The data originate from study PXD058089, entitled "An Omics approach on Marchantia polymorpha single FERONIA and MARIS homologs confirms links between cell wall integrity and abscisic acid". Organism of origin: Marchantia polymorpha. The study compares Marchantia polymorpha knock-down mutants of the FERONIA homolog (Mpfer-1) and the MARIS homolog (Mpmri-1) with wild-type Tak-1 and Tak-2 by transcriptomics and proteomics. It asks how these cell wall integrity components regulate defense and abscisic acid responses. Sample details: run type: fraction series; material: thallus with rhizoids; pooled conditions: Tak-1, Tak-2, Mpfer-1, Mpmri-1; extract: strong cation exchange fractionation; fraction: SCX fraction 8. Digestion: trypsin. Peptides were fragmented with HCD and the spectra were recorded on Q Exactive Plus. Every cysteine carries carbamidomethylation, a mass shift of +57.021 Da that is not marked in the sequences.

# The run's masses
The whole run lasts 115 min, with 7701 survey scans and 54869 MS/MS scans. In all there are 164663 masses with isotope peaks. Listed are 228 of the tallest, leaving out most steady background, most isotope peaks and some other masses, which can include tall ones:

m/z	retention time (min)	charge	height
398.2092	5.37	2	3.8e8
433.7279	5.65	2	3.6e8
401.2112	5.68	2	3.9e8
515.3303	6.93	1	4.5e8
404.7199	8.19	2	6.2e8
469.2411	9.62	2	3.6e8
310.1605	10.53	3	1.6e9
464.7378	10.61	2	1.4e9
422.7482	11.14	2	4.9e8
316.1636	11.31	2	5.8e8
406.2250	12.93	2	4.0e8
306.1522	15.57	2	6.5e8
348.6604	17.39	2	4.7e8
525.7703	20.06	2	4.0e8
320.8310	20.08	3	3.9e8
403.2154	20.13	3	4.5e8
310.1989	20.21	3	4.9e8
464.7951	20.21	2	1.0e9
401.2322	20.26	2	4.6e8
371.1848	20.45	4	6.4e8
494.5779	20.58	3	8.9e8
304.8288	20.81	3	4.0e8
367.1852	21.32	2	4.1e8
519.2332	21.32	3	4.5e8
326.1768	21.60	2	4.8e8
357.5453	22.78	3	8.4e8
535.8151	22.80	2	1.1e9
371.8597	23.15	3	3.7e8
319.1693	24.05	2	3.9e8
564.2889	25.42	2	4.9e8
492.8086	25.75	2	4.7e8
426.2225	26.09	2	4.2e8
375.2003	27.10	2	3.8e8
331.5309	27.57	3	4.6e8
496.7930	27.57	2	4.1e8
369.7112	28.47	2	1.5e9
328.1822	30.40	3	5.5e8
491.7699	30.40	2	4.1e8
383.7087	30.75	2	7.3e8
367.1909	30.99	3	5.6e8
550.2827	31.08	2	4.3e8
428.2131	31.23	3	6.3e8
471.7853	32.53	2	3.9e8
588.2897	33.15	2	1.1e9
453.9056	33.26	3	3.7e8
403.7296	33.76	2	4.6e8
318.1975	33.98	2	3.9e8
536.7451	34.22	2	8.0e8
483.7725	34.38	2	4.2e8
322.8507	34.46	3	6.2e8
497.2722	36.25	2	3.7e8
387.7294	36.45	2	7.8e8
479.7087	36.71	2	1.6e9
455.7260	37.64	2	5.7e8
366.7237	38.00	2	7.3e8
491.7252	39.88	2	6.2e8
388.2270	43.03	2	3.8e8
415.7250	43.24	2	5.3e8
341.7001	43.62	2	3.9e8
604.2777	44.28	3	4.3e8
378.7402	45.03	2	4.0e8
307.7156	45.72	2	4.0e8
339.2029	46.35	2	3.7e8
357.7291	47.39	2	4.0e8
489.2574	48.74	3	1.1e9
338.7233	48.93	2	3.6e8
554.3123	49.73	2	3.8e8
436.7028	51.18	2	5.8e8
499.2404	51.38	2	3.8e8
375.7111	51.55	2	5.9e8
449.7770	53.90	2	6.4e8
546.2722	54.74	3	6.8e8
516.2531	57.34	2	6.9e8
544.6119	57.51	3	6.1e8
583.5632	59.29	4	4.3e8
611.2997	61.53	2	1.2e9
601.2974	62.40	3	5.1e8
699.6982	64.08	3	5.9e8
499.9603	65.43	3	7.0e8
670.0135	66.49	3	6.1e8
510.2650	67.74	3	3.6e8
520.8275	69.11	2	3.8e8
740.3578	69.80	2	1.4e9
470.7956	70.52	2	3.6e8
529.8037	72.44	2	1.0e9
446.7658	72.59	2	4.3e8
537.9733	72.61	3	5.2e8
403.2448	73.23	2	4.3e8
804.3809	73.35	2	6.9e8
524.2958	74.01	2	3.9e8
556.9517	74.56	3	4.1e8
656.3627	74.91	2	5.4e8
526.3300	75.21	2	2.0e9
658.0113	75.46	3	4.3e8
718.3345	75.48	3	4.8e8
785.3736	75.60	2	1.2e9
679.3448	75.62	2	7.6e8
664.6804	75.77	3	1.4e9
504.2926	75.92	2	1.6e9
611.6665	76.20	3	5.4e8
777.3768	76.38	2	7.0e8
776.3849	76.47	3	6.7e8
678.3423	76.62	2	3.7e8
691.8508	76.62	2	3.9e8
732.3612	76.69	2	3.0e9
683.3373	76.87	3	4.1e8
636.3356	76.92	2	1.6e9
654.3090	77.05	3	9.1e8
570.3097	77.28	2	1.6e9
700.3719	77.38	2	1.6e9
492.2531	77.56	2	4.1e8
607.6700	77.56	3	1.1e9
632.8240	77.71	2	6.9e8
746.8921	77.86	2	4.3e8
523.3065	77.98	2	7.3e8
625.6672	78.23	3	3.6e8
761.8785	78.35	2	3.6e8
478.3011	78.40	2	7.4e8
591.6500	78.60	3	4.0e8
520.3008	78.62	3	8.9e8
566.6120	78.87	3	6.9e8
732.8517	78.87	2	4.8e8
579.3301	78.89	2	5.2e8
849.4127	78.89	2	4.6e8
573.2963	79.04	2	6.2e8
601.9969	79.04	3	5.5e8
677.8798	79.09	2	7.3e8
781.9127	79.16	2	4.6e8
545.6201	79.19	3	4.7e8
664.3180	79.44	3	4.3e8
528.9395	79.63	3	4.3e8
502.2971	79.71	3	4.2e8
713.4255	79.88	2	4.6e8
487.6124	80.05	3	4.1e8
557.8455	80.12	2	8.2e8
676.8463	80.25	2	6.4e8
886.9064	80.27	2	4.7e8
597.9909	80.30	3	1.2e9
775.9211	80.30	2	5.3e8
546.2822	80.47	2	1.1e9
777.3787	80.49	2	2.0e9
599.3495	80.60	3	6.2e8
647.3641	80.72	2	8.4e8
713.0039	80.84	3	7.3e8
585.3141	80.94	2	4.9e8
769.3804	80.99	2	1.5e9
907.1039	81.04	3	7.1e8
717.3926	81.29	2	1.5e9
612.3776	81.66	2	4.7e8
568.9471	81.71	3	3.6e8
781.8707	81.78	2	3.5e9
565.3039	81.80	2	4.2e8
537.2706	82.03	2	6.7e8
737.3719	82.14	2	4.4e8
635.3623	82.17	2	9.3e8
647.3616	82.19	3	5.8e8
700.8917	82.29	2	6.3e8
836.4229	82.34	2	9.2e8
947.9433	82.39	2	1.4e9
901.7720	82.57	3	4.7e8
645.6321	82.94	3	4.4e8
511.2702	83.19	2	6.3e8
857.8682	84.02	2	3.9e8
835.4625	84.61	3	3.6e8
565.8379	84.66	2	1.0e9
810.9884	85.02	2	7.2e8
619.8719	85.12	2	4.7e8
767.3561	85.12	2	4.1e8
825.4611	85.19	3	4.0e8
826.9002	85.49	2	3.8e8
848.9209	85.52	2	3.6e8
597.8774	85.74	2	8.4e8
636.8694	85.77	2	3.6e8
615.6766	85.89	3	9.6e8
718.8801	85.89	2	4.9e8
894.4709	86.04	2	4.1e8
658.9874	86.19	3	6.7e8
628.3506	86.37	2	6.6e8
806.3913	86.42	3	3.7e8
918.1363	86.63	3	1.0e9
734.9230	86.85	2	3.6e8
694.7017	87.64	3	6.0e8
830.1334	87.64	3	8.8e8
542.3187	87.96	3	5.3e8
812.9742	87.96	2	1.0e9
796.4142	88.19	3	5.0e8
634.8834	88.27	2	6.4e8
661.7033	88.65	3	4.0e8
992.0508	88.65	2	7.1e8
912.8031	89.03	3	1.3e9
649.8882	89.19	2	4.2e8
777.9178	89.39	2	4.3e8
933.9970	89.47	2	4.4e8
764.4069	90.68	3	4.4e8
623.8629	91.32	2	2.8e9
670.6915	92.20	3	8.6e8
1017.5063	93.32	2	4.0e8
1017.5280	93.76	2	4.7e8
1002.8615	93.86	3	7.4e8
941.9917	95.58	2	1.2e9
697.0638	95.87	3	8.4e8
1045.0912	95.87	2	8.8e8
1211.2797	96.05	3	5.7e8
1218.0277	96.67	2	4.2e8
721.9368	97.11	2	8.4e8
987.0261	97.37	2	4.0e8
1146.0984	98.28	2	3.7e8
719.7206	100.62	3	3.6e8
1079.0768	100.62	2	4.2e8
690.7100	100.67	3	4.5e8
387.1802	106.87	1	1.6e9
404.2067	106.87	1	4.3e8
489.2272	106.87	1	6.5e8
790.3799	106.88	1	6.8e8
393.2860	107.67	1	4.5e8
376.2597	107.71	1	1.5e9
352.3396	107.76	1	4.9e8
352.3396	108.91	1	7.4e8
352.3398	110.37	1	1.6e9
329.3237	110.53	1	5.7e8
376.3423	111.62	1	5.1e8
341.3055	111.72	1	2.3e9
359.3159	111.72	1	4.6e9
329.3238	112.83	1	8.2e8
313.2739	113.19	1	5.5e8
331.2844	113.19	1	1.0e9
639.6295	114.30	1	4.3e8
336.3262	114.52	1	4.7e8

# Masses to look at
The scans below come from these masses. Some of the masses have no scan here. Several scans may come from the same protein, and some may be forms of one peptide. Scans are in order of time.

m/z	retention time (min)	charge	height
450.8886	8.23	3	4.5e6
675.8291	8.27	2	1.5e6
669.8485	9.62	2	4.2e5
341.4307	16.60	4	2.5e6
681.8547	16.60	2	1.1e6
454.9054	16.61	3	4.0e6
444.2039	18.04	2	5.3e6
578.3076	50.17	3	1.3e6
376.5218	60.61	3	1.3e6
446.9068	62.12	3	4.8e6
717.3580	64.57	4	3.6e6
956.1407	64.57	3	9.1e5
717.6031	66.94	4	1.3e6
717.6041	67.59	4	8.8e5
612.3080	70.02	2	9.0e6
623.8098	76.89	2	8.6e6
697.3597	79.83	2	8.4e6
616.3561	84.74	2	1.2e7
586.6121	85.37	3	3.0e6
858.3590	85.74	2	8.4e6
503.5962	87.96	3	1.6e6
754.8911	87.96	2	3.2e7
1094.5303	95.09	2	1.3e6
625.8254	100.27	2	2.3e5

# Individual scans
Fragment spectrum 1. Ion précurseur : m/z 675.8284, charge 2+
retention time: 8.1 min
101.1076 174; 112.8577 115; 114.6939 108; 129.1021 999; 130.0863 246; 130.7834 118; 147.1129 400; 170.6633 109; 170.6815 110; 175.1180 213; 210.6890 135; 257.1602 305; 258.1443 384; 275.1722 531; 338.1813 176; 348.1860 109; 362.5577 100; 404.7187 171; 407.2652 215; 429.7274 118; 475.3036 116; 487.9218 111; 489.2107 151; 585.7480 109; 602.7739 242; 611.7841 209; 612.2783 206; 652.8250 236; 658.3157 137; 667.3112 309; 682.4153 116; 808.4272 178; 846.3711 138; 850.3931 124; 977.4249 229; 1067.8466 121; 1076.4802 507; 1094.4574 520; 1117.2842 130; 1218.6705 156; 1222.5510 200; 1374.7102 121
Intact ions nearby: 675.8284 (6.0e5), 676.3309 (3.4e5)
Annotation: [(101.1076, "a1"), (129.1021, "y1-H2O"), (130.0863, "y1-NH3"), (147.1129, "y1"), (257.1602, "y2-H2O"), (258.1443, "y2-NH3"), (275.1722, "y2"), (489.2107, "b8++"), (602.7739, "b10++"), (611.7841, "y10++"), (667.3112, "p-NH3++"), (850.3931, "y7"), (977.4249, "b8"), (1076.4802, "b9"), (1094.4574, "y9"), (1222.5510, "y10")]
Candidate peptides:
1) KKEDCMNAVQK (0.99)

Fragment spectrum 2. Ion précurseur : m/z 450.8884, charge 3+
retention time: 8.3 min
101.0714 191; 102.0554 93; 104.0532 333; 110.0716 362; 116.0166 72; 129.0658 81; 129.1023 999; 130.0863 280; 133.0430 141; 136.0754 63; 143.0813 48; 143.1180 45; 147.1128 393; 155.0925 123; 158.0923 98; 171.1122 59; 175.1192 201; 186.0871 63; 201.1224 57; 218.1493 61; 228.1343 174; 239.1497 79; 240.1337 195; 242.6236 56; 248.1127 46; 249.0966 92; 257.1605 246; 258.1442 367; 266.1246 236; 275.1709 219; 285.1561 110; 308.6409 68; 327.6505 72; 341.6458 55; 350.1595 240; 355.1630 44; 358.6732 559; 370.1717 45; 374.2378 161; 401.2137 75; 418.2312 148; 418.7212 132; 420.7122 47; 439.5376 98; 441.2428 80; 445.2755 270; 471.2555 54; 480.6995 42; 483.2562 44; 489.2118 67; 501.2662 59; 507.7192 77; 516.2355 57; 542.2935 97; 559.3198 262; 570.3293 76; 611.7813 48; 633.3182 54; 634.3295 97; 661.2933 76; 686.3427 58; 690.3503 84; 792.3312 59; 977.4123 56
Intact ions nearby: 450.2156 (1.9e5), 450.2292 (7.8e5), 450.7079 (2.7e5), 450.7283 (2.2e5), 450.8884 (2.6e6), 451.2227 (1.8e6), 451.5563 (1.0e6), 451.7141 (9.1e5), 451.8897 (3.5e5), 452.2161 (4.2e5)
The same neutral mass as scan 1, in a different charge state and at about the same time. Shared peaks include scan 1's b8, b8++, y1, y2 and y10++.
Annotation: [(101.0714, "imm Q"), (102.0554, "imm E"), (104.0532, "imm M"), (129.1023, "b2++"), (130.0863, "y1-NH3"), (133.0430, "imm C(cam)"), (143.1180, "int(AV-CO)"), (147.1128, "y1"), (158.0923, "int(NA-CO)"), (171.1122, "int(AV)"), (186.0871, "int(NA)"), (228.1343, "int(VQ)"), (242.6236, "b4-NH3++"), (257.1605, "y2-H2O"), (258.1442, "y2-NH3"), (275.1709, "y2"), (285.1561, "int(NAV)"), (374.2378, "y3"), (445.2755, "y4"), (480.6995, "b8-NH3++"), (483.2562, "b4-H2O"), (489.2118, "b8++"), (501.2662, "b4"), (542.2935, "y5-NH3"), (559.3198, "y5"), (611.7813, "y10++"), (661.2933, "b5"), (792.3312, "b6"), (977.4123, "b8")]
Candidate peptides:
1) KKEDCMNAVQK (0.99)

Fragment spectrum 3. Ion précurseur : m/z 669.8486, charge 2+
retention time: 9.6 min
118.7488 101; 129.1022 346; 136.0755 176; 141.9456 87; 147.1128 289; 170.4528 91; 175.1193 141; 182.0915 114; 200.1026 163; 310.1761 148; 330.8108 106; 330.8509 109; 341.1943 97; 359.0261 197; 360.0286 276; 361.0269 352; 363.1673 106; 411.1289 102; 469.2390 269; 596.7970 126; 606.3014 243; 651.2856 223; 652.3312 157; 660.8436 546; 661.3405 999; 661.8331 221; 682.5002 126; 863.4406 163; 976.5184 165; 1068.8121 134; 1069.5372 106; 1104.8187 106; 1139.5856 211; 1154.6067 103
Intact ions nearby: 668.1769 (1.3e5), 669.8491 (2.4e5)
Annotation: [(129.1022, "y1-H2O"), (136.0755, "imm Y"), (147.1128, "y1"), (182.0915, "b2-H2O"), (200.1026, "b2"), (363.1673, "b3"), (596.7970, "b10++"), (606.3014, "y5"), (660.8436, "p-H2O++"), (661.3405, "p-NH3++"), (863.4406, "y7"), (976.5184, "y8"), (1139.5856, "y9")]
Candidate peptides:
1) QAYIEKEDSKK (0.99)

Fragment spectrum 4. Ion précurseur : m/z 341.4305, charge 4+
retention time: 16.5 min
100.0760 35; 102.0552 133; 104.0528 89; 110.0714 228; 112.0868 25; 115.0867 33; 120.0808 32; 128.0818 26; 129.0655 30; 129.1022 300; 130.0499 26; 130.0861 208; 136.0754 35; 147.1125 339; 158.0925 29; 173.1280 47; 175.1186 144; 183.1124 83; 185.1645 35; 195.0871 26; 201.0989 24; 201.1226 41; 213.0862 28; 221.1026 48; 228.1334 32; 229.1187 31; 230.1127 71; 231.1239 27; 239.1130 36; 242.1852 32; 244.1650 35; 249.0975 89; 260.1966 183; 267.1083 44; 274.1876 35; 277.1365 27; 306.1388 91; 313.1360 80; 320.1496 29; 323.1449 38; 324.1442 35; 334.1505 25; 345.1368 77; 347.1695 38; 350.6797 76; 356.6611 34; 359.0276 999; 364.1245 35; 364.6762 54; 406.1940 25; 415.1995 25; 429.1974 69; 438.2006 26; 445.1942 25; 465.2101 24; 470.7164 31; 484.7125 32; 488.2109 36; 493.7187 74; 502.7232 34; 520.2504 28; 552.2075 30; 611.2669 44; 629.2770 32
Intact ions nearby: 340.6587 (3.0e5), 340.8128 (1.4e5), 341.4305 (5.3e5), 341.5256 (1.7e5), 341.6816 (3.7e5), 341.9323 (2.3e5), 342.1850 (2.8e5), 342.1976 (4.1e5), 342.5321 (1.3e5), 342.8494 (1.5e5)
Annotation: [(102.0552, "a1"), (110.0714, "imm H"), (129.1022, "y1-H2O"), (130.0861, "y1-NH3"), (147.1125, "y1"), (239.1130, "a2"), (242.1852, "y2-H2O"), (249.0975, "b2-H2O"), (260.1966, "y2"), (267.1083, "b2"), (324.1442, "b5++"), (364.1245, "b3-H2O"), (364.6762, "b6-H2O++"), (429.1974, "b7-H2O++"), (438.2006, "b7++"), (493.7187, "b8-H2O++"), (502.7232, "b8++"), (629.2770, "b5-H2O")]
Candidate peptides:
1) EHDKHVEEVIK (0.99)

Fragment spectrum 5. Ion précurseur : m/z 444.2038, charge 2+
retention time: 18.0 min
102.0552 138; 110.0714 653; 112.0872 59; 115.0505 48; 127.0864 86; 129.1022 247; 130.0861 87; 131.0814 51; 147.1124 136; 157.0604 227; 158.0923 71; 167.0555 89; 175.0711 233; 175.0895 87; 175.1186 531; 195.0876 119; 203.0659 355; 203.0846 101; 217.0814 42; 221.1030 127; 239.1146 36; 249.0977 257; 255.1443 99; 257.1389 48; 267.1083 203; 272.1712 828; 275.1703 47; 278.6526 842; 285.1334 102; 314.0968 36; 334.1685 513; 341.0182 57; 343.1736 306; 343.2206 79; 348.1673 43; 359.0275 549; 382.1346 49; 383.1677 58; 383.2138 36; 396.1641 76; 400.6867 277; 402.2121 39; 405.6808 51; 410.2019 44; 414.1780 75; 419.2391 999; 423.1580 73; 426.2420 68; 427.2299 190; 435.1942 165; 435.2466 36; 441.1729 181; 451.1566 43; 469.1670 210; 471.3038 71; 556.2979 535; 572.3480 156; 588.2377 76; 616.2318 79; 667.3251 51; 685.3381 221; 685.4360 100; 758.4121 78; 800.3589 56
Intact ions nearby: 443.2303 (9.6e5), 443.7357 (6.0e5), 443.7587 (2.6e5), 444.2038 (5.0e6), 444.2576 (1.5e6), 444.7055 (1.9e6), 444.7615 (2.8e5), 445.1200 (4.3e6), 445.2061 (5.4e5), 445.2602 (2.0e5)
Annotation: [(102.0552, "imm E"), (110.0714, "imm H"), (112.0872, "imm R-NH3"), (158.0923, "y1-NH3"), (175.0711, "a2"), (175.1186, "y1"), (203.0659, "b2"), (239.1146, "int(EH-CO)"), (249.0977, "int(EH-H2O)"), (255.1443, "y2-NH3"), (257.1389, "int(HF-CO)"), (267.1083, "int(EH)"), (272.1712, "y2"), (278.6526, "y4++"), (285.1334, "int(HF)"), (314.0968, "b3-H2O"), (334.1685, "y5-H2O++"), (343.1736, "y5++"), (382.1346, "int(DEH)"), (396.1641, "int(EHF-H2O)"), (400.6867, "y6++"), (402.2121, "y3-NH3"), (414.1780, "int(EHF)"), (419.2391, "y3"), (435.1942, "p-H2O++"), (441.1729, "a4"), (451.1566, "b4-H2O"), (469.1670, "b4"), (556.2979, "y4"), (588.2377, "a5"), (616.2318, "b5"), (667.3251, "y5-H2O"), (685.3381, "y5"), (800.3589, "y6")]
Candidate peptides:
1) SDEHFPR (0.99)

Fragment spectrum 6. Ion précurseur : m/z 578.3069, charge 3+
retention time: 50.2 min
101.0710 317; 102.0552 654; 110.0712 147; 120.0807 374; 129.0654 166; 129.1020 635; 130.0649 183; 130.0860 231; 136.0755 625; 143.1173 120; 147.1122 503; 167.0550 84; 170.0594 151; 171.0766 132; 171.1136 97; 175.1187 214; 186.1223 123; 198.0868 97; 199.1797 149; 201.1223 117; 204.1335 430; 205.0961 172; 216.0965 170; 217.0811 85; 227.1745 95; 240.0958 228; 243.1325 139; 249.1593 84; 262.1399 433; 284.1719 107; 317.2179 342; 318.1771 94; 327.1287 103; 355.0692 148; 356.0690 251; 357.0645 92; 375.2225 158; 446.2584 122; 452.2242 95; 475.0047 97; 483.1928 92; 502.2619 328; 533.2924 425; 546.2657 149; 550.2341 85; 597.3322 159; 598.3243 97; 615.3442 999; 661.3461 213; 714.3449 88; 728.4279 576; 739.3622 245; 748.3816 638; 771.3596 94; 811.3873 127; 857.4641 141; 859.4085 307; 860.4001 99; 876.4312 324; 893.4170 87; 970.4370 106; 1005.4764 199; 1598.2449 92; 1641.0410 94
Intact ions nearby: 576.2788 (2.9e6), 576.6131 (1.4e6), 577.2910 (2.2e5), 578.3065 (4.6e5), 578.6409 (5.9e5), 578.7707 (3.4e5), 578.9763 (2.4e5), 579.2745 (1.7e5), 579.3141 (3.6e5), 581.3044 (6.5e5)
Annotation: [(101.0710, "imm Q"), (102.0552, "imm E"), (129.1020, "y1-H2O"), (130.0860, "y1-NH3"), (143.1173, "int(LG-CO)"), (147.1122, "y1"), (171.1136, "int(LG)"), (186.1223, "y2-H2O"), (198.0868, "int(NT-H2O)"), (199.1797, "int(LL-CO)"), (204.1335, "y2"), (216.0965, "int(NT)"), (217.0811, "int(SE)"), (227.1745, "int(LL)"), (243.1325, "int(LE)"), (317.2179, "y3"), (446.2584, "y4"), (502.2619, "b5"), (533.2924, "y5"), (597.3322, "b6-H2O"), (598.3243, "b6-NH3"), (615.3442, "b6"), (661.3461, "y6"), (728.4279, "b7"), (748.3816, "y7"), (857.4641, "b8"), (859.4085, "y8-NH3"), (876.4312, "y8"), (1005.4764, "y9")]
Candidate peptides:
1) KNTSALLEQSQSELGK (0.99)

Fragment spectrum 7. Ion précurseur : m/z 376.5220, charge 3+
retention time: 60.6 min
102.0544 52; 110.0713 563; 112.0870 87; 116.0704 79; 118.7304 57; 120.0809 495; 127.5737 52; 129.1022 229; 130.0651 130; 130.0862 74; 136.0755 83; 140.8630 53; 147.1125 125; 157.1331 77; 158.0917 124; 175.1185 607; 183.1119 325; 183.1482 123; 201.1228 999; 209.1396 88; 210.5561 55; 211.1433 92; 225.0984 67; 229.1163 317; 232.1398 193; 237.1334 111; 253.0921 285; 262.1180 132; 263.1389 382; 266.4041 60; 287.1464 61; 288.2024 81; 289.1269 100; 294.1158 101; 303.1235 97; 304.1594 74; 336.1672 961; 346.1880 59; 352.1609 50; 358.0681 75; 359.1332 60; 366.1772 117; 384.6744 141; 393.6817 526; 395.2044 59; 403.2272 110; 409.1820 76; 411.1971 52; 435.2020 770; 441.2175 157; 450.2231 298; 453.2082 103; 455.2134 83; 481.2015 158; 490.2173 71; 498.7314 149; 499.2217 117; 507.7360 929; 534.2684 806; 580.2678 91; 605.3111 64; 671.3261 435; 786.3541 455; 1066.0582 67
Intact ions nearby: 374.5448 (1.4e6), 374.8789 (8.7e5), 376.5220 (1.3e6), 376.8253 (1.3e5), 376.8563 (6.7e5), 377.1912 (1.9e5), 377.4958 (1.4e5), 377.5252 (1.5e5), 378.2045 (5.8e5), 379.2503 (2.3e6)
Annotation: [(102.0544, "imm E"), (110.0713, "imm H"), (112.0870, "imm R-NH3"), (158.0917, "y1-NH3"), (175.1185, "y1"), (201.1228, "a2"), (209.1396, "int(HV-CO)"), (225.0984, "int(DH-CO)"), (229.1163, "b2"), (237.1334, "int(HV)"), (253.0921, "int(DH)"), (304.1594, "y2"), (336.1672, "y5++"), (352.1609, "int(DHV)"), (366.1772, "int(LDH)"), (384.6744, "y6-H2O++"), (393.6817, "y6++"), (435.2020, "y3"), (441.2175, "y7-H2O++"), (450.2231, "y7++"), (481.2015, "int(DLDH)"), (498.7314, "y8-H2O++"), (499.2217, "y8-NH3++"), (507.7360, "y8++"), (534.2684, "y4"), (671.3261, "y5"), (786.3541, "y6")]
Candidate peptides:
1) LDLDHVMER (0.99)

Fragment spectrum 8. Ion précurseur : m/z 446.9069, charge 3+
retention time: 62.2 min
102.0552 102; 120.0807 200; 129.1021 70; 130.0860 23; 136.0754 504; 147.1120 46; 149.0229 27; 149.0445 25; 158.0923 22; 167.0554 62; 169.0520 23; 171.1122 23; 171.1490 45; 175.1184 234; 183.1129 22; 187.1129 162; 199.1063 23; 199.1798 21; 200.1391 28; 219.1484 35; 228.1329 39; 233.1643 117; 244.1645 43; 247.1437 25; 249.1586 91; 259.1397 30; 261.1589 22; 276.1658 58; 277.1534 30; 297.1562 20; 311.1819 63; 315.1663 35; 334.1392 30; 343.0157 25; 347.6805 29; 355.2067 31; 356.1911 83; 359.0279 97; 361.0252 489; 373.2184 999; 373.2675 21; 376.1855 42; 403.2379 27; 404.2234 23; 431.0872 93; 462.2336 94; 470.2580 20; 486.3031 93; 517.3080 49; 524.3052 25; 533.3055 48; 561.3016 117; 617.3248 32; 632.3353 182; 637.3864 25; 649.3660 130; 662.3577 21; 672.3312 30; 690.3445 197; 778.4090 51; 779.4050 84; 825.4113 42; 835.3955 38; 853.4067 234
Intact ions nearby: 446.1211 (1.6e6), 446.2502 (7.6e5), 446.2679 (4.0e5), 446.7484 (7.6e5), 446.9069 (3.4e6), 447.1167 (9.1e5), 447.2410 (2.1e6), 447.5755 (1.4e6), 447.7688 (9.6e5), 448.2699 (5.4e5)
Annotation: [(102.0552, "imm E"), (120.0807, "imm F"), (136.0754, "imm Y"), (158.0923, "y1-NH3"), (171.1122, "int(PT-CO)"), (175.1184, "y1"), (187.1129, "y3++"), (199.1063, "int(PT)"), (219.1484, "int(FV-CO)"), (247.1437, "int(FV)"), (249.1586, "int(YI-CO)"), (259.1397, "y2-NH3"), (276.1658, "y2"), (277.1534, "int(YI)"), (297.1562, "b3-H2O"), (315.1663, "b3"), (334.1392, "int(GEF)"), (355.2067, "y3-H2O"), (356.1911, "y3-NH3"), (373.2184, "y3"), (376.1855, "int(EFV)"), (462.2336, "b4"), (486.3031, "y4"), (533.3055, "a5"), (561.3016, "b5"), (632.3353, "y5-NH3"), (649.3660, "y5"), (672.3312, "b6-H2O"), (690.3445, "b6"), (778.4090, "y6"), (825.4113, "a7"), (835.3955, "b7-H2O"), (853.4067, "b7")]
Candidate peptides:
1) KGEFVEYIPTR (0.99)

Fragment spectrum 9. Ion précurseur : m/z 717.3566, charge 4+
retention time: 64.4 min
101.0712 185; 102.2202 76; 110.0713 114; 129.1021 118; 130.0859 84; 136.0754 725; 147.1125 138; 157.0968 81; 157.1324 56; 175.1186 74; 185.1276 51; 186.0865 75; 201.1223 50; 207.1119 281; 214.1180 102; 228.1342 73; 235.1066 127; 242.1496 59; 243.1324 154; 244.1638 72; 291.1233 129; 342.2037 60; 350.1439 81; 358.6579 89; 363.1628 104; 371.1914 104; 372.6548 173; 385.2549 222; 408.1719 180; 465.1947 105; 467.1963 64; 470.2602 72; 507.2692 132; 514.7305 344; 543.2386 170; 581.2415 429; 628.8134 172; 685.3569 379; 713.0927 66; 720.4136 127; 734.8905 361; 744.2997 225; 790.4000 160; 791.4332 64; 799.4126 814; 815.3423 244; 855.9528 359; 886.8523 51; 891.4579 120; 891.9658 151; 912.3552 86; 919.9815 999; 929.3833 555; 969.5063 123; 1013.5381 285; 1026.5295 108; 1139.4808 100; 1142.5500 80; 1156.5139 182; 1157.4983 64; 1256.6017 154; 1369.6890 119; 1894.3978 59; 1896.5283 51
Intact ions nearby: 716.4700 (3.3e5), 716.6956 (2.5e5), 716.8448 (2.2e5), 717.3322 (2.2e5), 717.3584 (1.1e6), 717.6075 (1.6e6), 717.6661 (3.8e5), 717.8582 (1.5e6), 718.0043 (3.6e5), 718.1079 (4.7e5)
Annotation: [(101.0712, "imm Q"), (110.0713, "imm H"), (129.1021, "y1-H2O"), (130.0859, "y1-NH3"), (136.0754, "imm Y"), (147.1125, "y1"), (157.0968, "int(VG)"), (157.1324, "int(AI-CO)"), (185.1276, "int(AI)"), (186.0865, "int(AN)"), (207.1119, "int(YA-CO)"), (214.1180, "int(NV)"), (228.1342, "int(IN)"), (235.1066, "int(YA)"), (242.1496, "int(GAI)"), (243.1324, "int(IE)"), (291.1233, "b5++"), (342.2037, "int(IEV)"), (371.1914, "int(GAIE)"), (372.6548, "b6++"), (408.1719, "b7++"), (465.1947, "b8++"), (467.1963, "b4"), (507.2692, "y9++"), (514.7305, "b9++"), (543.2386, "b10++"), (581.2415, "b5"), (628.8134, "y11++"), (685.3569, "y12++"), (713.0927, "p-NH3++++"), (734.8905, "y13++"), (744.2997, "b6"), (790.4000, "y14-H2O++"), (799.4126, "y14++"), (815.3423, "b7"), (855.9528, "y15++"), (891.4579, "y16++"), (891.9658, "y16++ isotope"), (912.3552, "b8-NH3"), (919.9815, "y17++"), (929.3833, "b8"), (969.5063, "y18++"), (1013.5381, "y9"), (1026.5295, "y19++"), (1139.4808, "b11-NH3"), (1156.5139, "b11"), (1256.6017, "y11"), (1369.6890, "y12")]
Candidate peptides:
1) HTNNNYANVGAIEVINEPRPQTSAEK (0.99)

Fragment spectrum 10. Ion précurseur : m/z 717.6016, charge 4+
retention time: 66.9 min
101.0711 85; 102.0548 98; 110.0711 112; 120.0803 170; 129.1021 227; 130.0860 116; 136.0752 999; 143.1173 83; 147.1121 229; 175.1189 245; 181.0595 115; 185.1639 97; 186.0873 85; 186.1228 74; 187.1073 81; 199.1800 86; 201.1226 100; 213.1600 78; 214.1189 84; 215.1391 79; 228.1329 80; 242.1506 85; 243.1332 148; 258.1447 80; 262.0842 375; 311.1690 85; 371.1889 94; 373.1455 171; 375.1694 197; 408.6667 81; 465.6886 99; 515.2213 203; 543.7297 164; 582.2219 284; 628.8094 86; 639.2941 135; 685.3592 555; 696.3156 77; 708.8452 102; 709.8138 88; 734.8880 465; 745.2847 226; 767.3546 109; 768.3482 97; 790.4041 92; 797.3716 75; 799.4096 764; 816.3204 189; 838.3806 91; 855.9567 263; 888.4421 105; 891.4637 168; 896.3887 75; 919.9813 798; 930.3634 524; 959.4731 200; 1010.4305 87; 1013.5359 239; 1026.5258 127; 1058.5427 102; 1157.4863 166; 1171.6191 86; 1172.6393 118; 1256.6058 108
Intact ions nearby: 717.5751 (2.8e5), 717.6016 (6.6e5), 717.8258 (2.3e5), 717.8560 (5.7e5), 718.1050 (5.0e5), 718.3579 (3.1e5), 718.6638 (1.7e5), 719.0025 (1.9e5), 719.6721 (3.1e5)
Annotation: [(101.0711, "imm Q"), (102.0548, "imm E"), (110.0711, "imm H"), (129.1021, "y1-H2O"), (130.0860, "y1-NH3"), (136.0752, "imm Y"), (147.1121, "y1"), (185.1639, "int(VI-CO)"), (186.0873, "int(AN)"), (186.1228, "int(NV-CO)"), (213.1600, "int(VI)"), (214.1189, "int(NV)"), (215.1391, "int(IE-CO)"), (228.1329, "int(IN)"), (242.1506, "int(GAI)"), (243.1332, "int(IE)"), (258.1447, "y2-H2O"), (371.1889, "int(GAIE)"), (373.1455, "b6++"), (408.6667, "b7++"), (465.6886, "b8++"), (515.2213, "b9++"), (543.7297, "b10++"), (582.2219, "b5"), (628.8094, "y11++"), (685.3592, "y12++"), (734.8880, "y13++"), (745.2847, "b6"), (790.4041, "y14-H2O++"), (797.3716, "b15-H2O++"), (799.4096, "y14++"), (816.3204, "b7"), (855.9567, "y15++"), (891.4637, "y16++"), (919.9813, "y17++"), (930.3634, "b8"), (1013.5359, "y9"), (1026.5258, "y19++"), (1157.4863, "b11"), (1256.6058, "y11")]
Candidate peptides:
1) HTN(deam)NNYANVGAIEVINEPRPQTSAEK (0.35)
2) HTNN(deam)NYANVGAIEVINEPRPQTSAEK (0.35)
3) HTNNN(deam)YANVGAIEVINEPRPQTSAEK (0.25)
These differ only in where the modification sits.

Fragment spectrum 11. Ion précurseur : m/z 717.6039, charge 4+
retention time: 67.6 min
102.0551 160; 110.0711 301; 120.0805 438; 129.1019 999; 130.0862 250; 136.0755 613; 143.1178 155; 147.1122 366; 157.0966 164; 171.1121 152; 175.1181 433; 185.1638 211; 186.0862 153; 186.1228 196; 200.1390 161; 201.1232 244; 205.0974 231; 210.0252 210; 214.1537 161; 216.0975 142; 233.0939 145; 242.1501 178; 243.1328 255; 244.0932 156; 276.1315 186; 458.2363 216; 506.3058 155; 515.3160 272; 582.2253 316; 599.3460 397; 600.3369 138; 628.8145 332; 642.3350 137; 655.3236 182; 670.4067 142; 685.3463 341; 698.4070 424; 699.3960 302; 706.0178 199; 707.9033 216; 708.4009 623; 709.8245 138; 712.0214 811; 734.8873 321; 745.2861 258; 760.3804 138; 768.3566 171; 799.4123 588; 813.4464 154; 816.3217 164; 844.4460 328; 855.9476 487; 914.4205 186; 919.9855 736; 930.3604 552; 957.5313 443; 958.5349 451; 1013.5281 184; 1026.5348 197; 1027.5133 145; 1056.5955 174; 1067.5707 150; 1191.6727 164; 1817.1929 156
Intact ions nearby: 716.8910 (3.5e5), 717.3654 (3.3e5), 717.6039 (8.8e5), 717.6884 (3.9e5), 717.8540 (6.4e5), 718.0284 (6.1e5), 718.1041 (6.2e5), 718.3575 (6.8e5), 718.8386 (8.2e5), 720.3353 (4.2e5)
Annotation: [(102.0551, "imm E"), (110.0711, "imm H"), (129.1019, "y1-H2O"), (130.0862, "y1-NH3"), (136.0755, "imm Y"), (147.1122, "y1"), (242.1501, "int(GAI)"), (582.2253, "b5"), (628.8145, "y11++"), (685.3463, "y12++"), (734.8873, "y13++"), (745.2861, "b6"), (760.3804, "y7"), (799.4123, "y14++"), (816.3217, "b7"), (855.9476, "y15++"), (919.9855, "y17++"), (930.3604, "b8"), (1013.5281, "y9"), (1026.5348, "y19++")]
Candidate peptides:
1) HTN(deam)NNYANVGAIEVINEPRPQTSAEK (0.35)
2) HTNN(deam)NYANVGAIEVINEPRPQTSAEK (0.30)
3) HTNNN(deam)YANVGAIEVINEPRPQTSAEK (0.30)
These differ only in where the modification sits.

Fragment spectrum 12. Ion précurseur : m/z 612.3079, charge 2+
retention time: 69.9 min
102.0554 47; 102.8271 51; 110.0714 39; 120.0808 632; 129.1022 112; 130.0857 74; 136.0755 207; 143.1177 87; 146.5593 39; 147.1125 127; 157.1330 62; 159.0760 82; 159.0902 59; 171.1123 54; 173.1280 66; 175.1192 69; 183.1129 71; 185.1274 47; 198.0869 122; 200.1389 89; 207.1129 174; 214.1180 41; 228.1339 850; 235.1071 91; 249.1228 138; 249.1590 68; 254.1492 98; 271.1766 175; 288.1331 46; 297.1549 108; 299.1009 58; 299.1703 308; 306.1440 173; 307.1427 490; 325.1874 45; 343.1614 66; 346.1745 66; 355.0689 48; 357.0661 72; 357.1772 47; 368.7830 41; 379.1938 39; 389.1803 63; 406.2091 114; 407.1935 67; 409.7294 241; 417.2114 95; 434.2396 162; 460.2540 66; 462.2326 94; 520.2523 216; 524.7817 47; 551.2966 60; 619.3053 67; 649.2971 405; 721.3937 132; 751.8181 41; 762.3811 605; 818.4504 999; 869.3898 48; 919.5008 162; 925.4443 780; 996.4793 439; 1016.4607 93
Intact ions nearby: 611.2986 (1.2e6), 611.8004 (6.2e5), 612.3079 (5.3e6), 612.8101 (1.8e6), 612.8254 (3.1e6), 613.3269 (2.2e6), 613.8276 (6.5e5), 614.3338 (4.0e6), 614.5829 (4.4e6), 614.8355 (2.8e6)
Annotation: [(102.0554, "imm E"), (129.1022, "y1-H2O"), (130.0857, "y1-NH3"), (136.0755, "imm Y"), (143.1177, "int(GL-CO)"), (147.1125, "y1"), (157.1330, "int(LA-CO)"), (171.1123, "int(GL)"), (185.1274, "int(LA)"), (200.1389, "a3"), (207.1129, "int(AY-CO)"), (214.1180, "int(NV)"), (228.1339, "b3"), (235.1071, "int(AY)"), (271.1766, "a4"), (299.1703, "b4"), (307.1427, "y2"), (343.1614, "int(ENV)"), (357.1772, "int(LEN)"), (389.1803, "y3-NH3"), (406.2091, "y3"), (434.2396, "a5"), (462.2326, "b5"), (520.2523, "y4"), (649.2971, "y5"), (762.3811, "y6"), (925.4443, "y7"), (996.4793, "y8")]
Candidate peptides:
1) GGLAYLENVCK (0.99)

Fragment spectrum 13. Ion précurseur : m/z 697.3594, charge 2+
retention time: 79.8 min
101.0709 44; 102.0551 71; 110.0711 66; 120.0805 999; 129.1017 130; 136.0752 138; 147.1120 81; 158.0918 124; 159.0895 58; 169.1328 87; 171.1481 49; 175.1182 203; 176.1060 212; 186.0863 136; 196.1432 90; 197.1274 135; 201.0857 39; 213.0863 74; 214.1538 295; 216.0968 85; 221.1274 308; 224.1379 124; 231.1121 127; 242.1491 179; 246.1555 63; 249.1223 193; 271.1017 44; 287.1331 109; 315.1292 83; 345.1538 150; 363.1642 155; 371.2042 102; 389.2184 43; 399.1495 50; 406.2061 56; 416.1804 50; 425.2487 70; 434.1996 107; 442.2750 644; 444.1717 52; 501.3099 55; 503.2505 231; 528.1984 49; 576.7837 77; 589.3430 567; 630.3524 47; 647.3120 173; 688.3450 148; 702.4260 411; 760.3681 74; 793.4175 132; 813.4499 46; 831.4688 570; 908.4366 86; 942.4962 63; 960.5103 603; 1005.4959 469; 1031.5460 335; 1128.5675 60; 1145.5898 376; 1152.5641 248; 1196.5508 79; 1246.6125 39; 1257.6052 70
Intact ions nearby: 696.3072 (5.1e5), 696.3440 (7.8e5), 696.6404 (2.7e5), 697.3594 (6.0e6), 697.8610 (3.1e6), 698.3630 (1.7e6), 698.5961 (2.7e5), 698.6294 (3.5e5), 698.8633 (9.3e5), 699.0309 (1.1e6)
Annotation: [(102.0551, "imm E"), (120.0805, "imm F"), (158.0918, "y1-NH3"), (169.1328, "int(PV-CO)"), (175.1182, "y1"), (186.0863, "int(NA)"), (197.1274, "int(PV)"), (201.0857, "int(AE)"), (216.0968, "int(TN)"), (221.1274, "a2"), (231.1121, "b2-H2O"), (246.1555, "y2"), (249.1223, "b2"), (287.1331, "int(TNA)"), (315.1292, "int(NAE)"), (345.1538, "b3-H2O"), (363.1642, "b3"), (406.2061, "a4"), (425.2487, "y4-NH3"), (434.1996, "b4"), (442.2750, "y4"), (444.1717, "int(NAEE)"), (589.3430, "y5"), (688.3450, "p-H2O++"), (702.4260, "y6"), (831.4688, "y7"), (942.4962, "y8-H2O"), (960.5103, "y8"), (1031.5460, "y9"), (1128.5675, "y10-NH3"), (1145.5898, "y10")]
Candidate peptides:
1) FTNAEELFPVAR (0.99)

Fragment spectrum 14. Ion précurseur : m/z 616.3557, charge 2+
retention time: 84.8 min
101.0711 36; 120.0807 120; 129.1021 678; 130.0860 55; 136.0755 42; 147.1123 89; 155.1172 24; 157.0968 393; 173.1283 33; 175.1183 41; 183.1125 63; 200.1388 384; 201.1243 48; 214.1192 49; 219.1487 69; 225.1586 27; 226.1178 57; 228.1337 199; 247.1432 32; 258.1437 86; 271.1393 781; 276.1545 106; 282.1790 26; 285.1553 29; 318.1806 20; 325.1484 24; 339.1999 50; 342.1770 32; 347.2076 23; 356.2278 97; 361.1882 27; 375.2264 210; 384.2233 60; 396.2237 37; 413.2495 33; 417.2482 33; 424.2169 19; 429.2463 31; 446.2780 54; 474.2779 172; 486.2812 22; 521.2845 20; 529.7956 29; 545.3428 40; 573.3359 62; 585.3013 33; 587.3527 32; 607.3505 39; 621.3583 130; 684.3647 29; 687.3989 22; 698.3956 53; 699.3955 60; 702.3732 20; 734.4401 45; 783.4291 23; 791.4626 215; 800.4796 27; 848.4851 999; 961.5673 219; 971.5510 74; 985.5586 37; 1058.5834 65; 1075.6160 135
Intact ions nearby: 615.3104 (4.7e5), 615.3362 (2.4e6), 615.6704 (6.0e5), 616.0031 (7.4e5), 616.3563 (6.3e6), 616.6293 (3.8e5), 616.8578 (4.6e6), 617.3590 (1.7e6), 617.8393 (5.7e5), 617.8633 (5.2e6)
Annotation: [(120.0807, "imm F"), (129.1021, "a2"), (130.0860, "y1-NH3"), (147.1123, "y1"), (157.0968, "b2"), (200.1388, "int(NL-CO)"), (214.1192, "int(VN)"), (219.1487, "int(FV-CO)"), (228.1337, "int(NL)"), (247.1432, "int(FV)"), (258.1437, "y2-H2O"), (271.1393, "b3"), (276.1545, "y2"), (285.1553, "int(NLG)"), (318.1806, "int(GLF)"), (342.1770, "int(NLGG)"), (356.2278, "a4"), (375.2264, "y3"), (384.2233, "b4"), (417.2482, "int(GLFV)"), (424.2169, "b5-NH3"), (529.7956, "y10-NH3++"), (607.3505, "p-H2O++"), (621.3583, "y5"), (734.4401, "y6"), (791.4626, "y7"), (848.4851, "y8"), (961.5673, "y9"), (1058.5834, "y10-NH3"), (1075.6160, "y10")]
Candidate peptides:
1) GVNLGGLFVVEK (0.99)

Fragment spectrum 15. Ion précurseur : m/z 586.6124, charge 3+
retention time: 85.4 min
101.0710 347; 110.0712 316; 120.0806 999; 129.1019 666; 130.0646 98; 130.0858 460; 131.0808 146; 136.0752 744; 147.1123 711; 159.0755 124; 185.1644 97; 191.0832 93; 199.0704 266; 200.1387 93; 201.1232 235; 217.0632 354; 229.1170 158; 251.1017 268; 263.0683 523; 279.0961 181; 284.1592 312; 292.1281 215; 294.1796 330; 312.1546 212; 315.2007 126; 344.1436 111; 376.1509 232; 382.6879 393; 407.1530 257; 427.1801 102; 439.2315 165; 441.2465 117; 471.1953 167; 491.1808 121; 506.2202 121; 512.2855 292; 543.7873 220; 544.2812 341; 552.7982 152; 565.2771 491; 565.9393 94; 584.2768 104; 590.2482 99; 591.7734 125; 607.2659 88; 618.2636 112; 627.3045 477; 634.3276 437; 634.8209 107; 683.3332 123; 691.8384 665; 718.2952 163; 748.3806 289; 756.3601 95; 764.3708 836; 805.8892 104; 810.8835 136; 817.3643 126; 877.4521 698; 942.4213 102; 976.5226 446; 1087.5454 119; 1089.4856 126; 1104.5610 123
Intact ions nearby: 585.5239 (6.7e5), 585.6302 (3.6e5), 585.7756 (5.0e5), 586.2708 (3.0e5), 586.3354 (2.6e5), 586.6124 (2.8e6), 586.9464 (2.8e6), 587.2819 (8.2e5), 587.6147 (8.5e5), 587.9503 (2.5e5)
Annotation: [(101.0710, "imm Q"), (110.0712, "imm H"), (120.0806, "imm F"), (129.1019, "y1-H2O"), (130.0858, "y1-NH3"), (136.0752, "imm Y"), (147.1123, "y1"), (199.0704, "b2-CH4SO"), (201.1232, "int(DI-CO)"), (229.1170, "int(DI)"), (251.1017, "int(DY-CO)"), (263.0683, "b2"), (279.0961, "int(DY)"), (292.1281, "int(YQ)"), (294.1796, "y2"), (312.1546, "b3-CH4SO"), (344.1436, "int(DID)"), (376.1509, "b3"), (382.6879, "y6++"), (407.1530, "int(DYQ)"), (427.1801, "b4-CH4SO"), (439.2315, "y7++"), (441.2465, "y3"), (471.1953, "int(HDAF)"), (491.1808, "b4"), (506.2202, "int(DYQV)"), (512.2855, "y4"), (543.7873, "y9-H2O++"), (544.2812, "y9-NH3++"), (552.7982, "y9++"), (565.2771, "p-CH4SO+++"), (590.2482, "b5-CH4SO"), (627.3045, "y5"), (634.3276, "y10++"), (683.3332, "y11-NH3++"), (691.8384, "y11++"), (748.3806, "y12++"), (764.3708, "y6"), (805.8892, "y13++"), (817.3643, "b7-CH4SO"), (877.4521, "y7"), (976.5226, "y8"), (1087.5454, "y9-NH3")]
Candidate peptides:
1) M(ox)DIDYQVLHDAFFK (0.99)

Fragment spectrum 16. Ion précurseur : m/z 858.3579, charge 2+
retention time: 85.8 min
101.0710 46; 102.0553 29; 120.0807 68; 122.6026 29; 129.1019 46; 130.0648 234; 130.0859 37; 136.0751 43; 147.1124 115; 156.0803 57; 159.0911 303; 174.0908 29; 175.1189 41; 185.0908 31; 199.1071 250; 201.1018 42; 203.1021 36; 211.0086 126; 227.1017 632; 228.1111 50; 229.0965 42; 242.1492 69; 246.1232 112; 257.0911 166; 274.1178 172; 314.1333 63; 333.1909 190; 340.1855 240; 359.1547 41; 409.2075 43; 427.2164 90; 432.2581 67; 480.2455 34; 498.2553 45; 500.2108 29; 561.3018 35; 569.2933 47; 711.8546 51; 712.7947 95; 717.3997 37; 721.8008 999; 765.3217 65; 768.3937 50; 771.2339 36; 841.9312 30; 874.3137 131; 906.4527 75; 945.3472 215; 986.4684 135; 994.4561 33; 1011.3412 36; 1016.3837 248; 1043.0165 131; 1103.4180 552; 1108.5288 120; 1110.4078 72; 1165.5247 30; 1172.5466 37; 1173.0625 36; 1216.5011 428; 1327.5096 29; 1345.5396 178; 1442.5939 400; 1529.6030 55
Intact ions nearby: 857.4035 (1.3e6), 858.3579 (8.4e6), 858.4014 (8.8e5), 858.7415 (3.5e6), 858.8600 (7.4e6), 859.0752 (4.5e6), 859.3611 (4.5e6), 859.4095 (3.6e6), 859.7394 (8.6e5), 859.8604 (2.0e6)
Annotation: no ion series assigned
Candidate peptides: unassigned

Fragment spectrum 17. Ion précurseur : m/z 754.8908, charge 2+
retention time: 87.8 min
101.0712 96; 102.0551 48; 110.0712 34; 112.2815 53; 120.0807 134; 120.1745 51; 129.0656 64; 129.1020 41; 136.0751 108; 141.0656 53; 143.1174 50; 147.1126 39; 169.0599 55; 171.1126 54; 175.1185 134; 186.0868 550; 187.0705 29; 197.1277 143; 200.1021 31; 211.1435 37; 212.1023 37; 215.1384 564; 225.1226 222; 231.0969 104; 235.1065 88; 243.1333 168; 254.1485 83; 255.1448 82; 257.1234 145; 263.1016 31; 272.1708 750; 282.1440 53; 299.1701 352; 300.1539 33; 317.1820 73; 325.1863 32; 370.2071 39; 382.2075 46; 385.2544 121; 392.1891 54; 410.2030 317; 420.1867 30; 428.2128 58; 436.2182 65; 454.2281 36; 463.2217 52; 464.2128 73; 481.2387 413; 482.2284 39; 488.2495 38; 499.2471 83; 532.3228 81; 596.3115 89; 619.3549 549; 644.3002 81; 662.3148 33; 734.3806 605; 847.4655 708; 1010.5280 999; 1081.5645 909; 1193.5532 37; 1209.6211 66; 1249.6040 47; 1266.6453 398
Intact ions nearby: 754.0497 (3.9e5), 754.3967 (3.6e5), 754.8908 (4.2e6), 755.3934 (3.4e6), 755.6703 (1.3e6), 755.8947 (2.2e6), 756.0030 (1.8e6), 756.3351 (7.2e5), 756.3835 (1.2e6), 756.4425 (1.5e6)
Annotation: [(101.0712, "imm Q"), (102.0551, "a1"), (120.0807, "imm F"), (136.0751, "imm Y"), (143.1174, "int(LG-CO)"), (171.1126, "int(LG)"), (175.1185, "y1"), (186.0868, "int(GQ)"), (200.1021, "int(QA)"), (211.1435, "int(IP)"), (215.1384, "a2"), (225.1226, "b2-H2O"), (235.1065, "int(AY)"), (243.1333, "b2"), (255.1448, "y2-NH3"), (257.1234, "int(GQA)"), (272.1708, "y2"), (282.1440, "b3-H2O"), (299.1701, "int(LGQ)"), (300.1539, "b3"), (370.2071, "int(LGQA)"), (385.2544, "y3"), (410.2030, "b4-H2O"), (420.1867, "int(GQAY)"), (428.2128, "b4"), (481.2387, "b5-H2O"), (482.2284, "b5-NH3"), (499.2471, "b5"), (532.3228, "y4"), (596.3115, "y10-H2O++"), (619.3549, "y5"), (644.3002, "b6-H2O"), (662.3148, "b6"), (734.3806, "y6"), (847.4655, "y7"), (1010.5280, "y8"), (1081.5645, "y9"), (1209.6211, "y10"), (1266.6453, "y11")]
Candidate peptides:
1) ELGQAYLDSFIPR (0.99)

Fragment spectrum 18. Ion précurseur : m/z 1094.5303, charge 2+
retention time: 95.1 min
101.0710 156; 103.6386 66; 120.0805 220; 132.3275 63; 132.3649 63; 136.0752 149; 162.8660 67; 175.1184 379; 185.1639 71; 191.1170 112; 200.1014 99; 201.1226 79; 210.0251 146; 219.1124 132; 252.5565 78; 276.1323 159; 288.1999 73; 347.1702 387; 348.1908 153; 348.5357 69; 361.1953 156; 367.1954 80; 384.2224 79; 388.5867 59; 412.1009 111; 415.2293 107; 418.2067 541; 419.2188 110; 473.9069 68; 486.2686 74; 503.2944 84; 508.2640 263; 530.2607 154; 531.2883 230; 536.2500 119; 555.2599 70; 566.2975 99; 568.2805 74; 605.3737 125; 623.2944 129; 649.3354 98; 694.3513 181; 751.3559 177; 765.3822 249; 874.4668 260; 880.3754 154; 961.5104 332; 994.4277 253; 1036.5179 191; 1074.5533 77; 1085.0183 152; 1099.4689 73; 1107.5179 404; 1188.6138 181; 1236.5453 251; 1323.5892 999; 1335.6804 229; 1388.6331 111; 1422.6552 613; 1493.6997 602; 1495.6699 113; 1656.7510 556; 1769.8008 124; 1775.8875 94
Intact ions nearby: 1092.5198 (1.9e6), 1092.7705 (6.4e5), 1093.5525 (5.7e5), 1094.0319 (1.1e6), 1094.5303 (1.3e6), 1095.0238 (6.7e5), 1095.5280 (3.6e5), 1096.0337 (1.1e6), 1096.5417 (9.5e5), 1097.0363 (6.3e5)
Annotation: [(101.0710, "imm Q"), (120.0805, "imm F"), (136.0752, "imm Y"), (175.1184, "y1"), (191.1170, "a2"), (200.1014, "int(QA)"), (219.1124, "b2"), (276.1323, "int(FQ)"), (347.1702, "b3"), (348.1908, "int(ALY)"), (361.1953, "y2"), (418.2067, "b4"), (503.2944, "a5"), (508.2640, "y3"), (531.2883, "b5"), (623.2944, "y4"), (694.3513, "b6"), (751.3559, "y5"), (765.3822, "b7"), (880.3754, "y6"), (994.4277, "y7"), (1085.0183, "p-H2O++"), (1107.5179, "y8"), (1236.5453, "y9"), (1323.5892, "y10"), (1422.6552, "y11"), (1493.6997, "y12"), (1656.7510, "y13")]
Candidate peptides:
1) AFQALYAVSELNEQDFWR selected as M+1 (0.99)

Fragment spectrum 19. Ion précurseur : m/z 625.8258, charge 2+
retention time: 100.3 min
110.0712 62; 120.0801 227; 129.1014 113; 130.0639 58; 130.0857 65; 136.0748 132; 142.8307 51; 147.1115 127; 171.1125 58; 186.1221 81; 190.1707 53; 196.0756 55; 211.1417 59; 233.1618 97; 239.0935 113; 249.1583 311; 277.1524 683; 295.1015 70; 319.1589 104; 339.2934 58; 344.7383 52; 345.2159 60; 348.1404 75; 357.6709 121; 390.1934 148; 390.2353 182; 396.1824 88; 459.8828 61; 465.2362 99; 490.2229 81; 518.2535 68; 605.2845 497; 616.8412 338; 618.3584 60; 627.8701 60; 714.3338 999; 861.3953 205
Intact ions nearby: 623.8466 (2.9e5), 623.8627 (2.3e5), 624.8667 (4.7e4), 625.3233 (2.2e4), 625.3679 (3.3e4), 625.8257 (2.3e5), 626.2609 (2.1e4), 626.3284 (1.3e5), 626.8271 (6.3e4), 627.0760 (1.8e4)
Annotation: no ion series assigned
Candidate peptides: none found

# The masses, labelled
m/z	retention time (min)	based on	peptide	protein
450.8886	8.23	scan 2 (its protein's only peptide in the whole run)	KKEDCMNAVQK	2,4-dienoyl-CoA reductase [(3E)-enoyl-CoA-producing] (A0A176VKY1) (rests on one peptide)
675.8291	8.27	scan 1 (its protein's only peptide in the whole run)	KKEDCMNAVQK	2,4-dienoyl-CoA reductase [(3E)-enoyl-CoA-producing] (A0A176VKY1) (rests on one peptide)
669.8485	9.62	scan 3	QAYIEKEDSKK	PSP proline-rich domain-containing protein (A0A176VZJ5)
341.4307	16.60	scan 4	EHDKHVEEVIK	Delta(24)-sterol reductase (A0A176VRE0)
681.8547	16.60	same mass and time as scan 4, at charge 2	EHDKHVEEVIK	Delta(24)-sterol reductase (A0A176VRE0)
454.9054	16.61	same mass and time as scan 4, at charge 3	EHDKHVEEVIK	Delta(24)-sterol reductase (A0A176VRE0)
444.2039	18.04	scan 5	SDEHFPR	glucan 1,3-beta-glucosidase (A0A2R6XC23)
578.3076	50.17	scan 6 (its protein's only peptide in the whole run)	KNTSALLEQSQSELGK	Uncharacterized protein (A0A176VYA8) (rests on one peptide)
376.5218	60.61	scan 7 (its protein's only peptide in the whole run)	LDLDHVMER	Uncharacterized protein (A0A176VFL5) (rests on one peptide)
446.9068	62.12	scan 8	KGEFVEYIPTR	Delta(24)-sterol reductase (A0A176VRE0)
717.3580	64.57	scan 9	HTNNNYANVGAIEVINEPRPQTSAEK	glucan 1,3-beta-glucosidase (A0A2R6XC23)
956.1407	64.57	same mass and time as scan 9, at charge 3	HTNNNYANVGAIEVINEPRPQTSAEK	glucan 1,3-beta-glucosidase (A0A2R6XC23)
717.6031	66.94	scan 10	HTN(deam)NNYANVGAIEVINEPRPQTSAEK (site uncertain)	glucan 1,3-beta-glucosidase (A0A2R6XC23)
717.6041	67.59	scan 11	HTN(deam)NNYANVGAIEVINEPRPQTSAEK (site uncertain)	glucan 1,3-beta-glucosidase (A0A2R6XC23)
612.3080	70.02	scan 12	GGLAYLENVCK	glucan 1,3-beta-glucosidase (A0A2R6XC23)
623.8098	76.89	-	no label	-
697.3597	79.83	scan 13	FTNAEELFPVAR	PSP proline-rich domain-containing protein (A0A176VZJ5)
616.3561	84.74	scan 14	GVNLGGLFVVEK	glucan 1,3-beta-glucosidase (A0A2R6XC23)
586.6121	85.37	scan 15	M(ox)DIDYQVLHDAFFK	PSP proline-rich domain-containing protein (A0A176VZJ5)
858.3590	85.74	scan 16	no label	-
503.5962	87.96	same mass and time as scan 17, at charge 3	ELGQAYLDSFIPR	Delta(24)-sterol reductase (A0A176VRE0)
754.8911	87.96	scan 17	ELGQAYLDSFIPR	Delta(24)-sterol reductase (A0A176VRE0)
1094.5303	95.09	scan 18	AFQALYAVSELNEQDFWR selected as M+1	Delta(24)-sterol reductase (A0A176VRE0)
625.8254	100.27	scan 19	no label	-

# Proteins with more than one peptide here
- Scans 3, 13 and 15: 3 peptides of PSP proline-rich domain-containing protein (AXG93_2145s1220, A0A176VZJ5). These scans cover residues 267-278, 402-412 and 428-441 of its 746 residues.
- Scans 4, 8, 17 and 18: 4 peptides of Delta(24)-sterol reductase (AXG93_3544s1030, A0A176VRE0). These scans cover residues 61-71, 248-260, 325-335 and 493-510 of its 568 residues.
- Scans 5, 9, 10, 11, 12 and 14: 4 peptides of glucan 1,3-beta-glucosidase (MARPO_0023s0008, A0A2R6XC23). These scans cover residues 37-48, 121-138 and 195-220 of its 408 residues.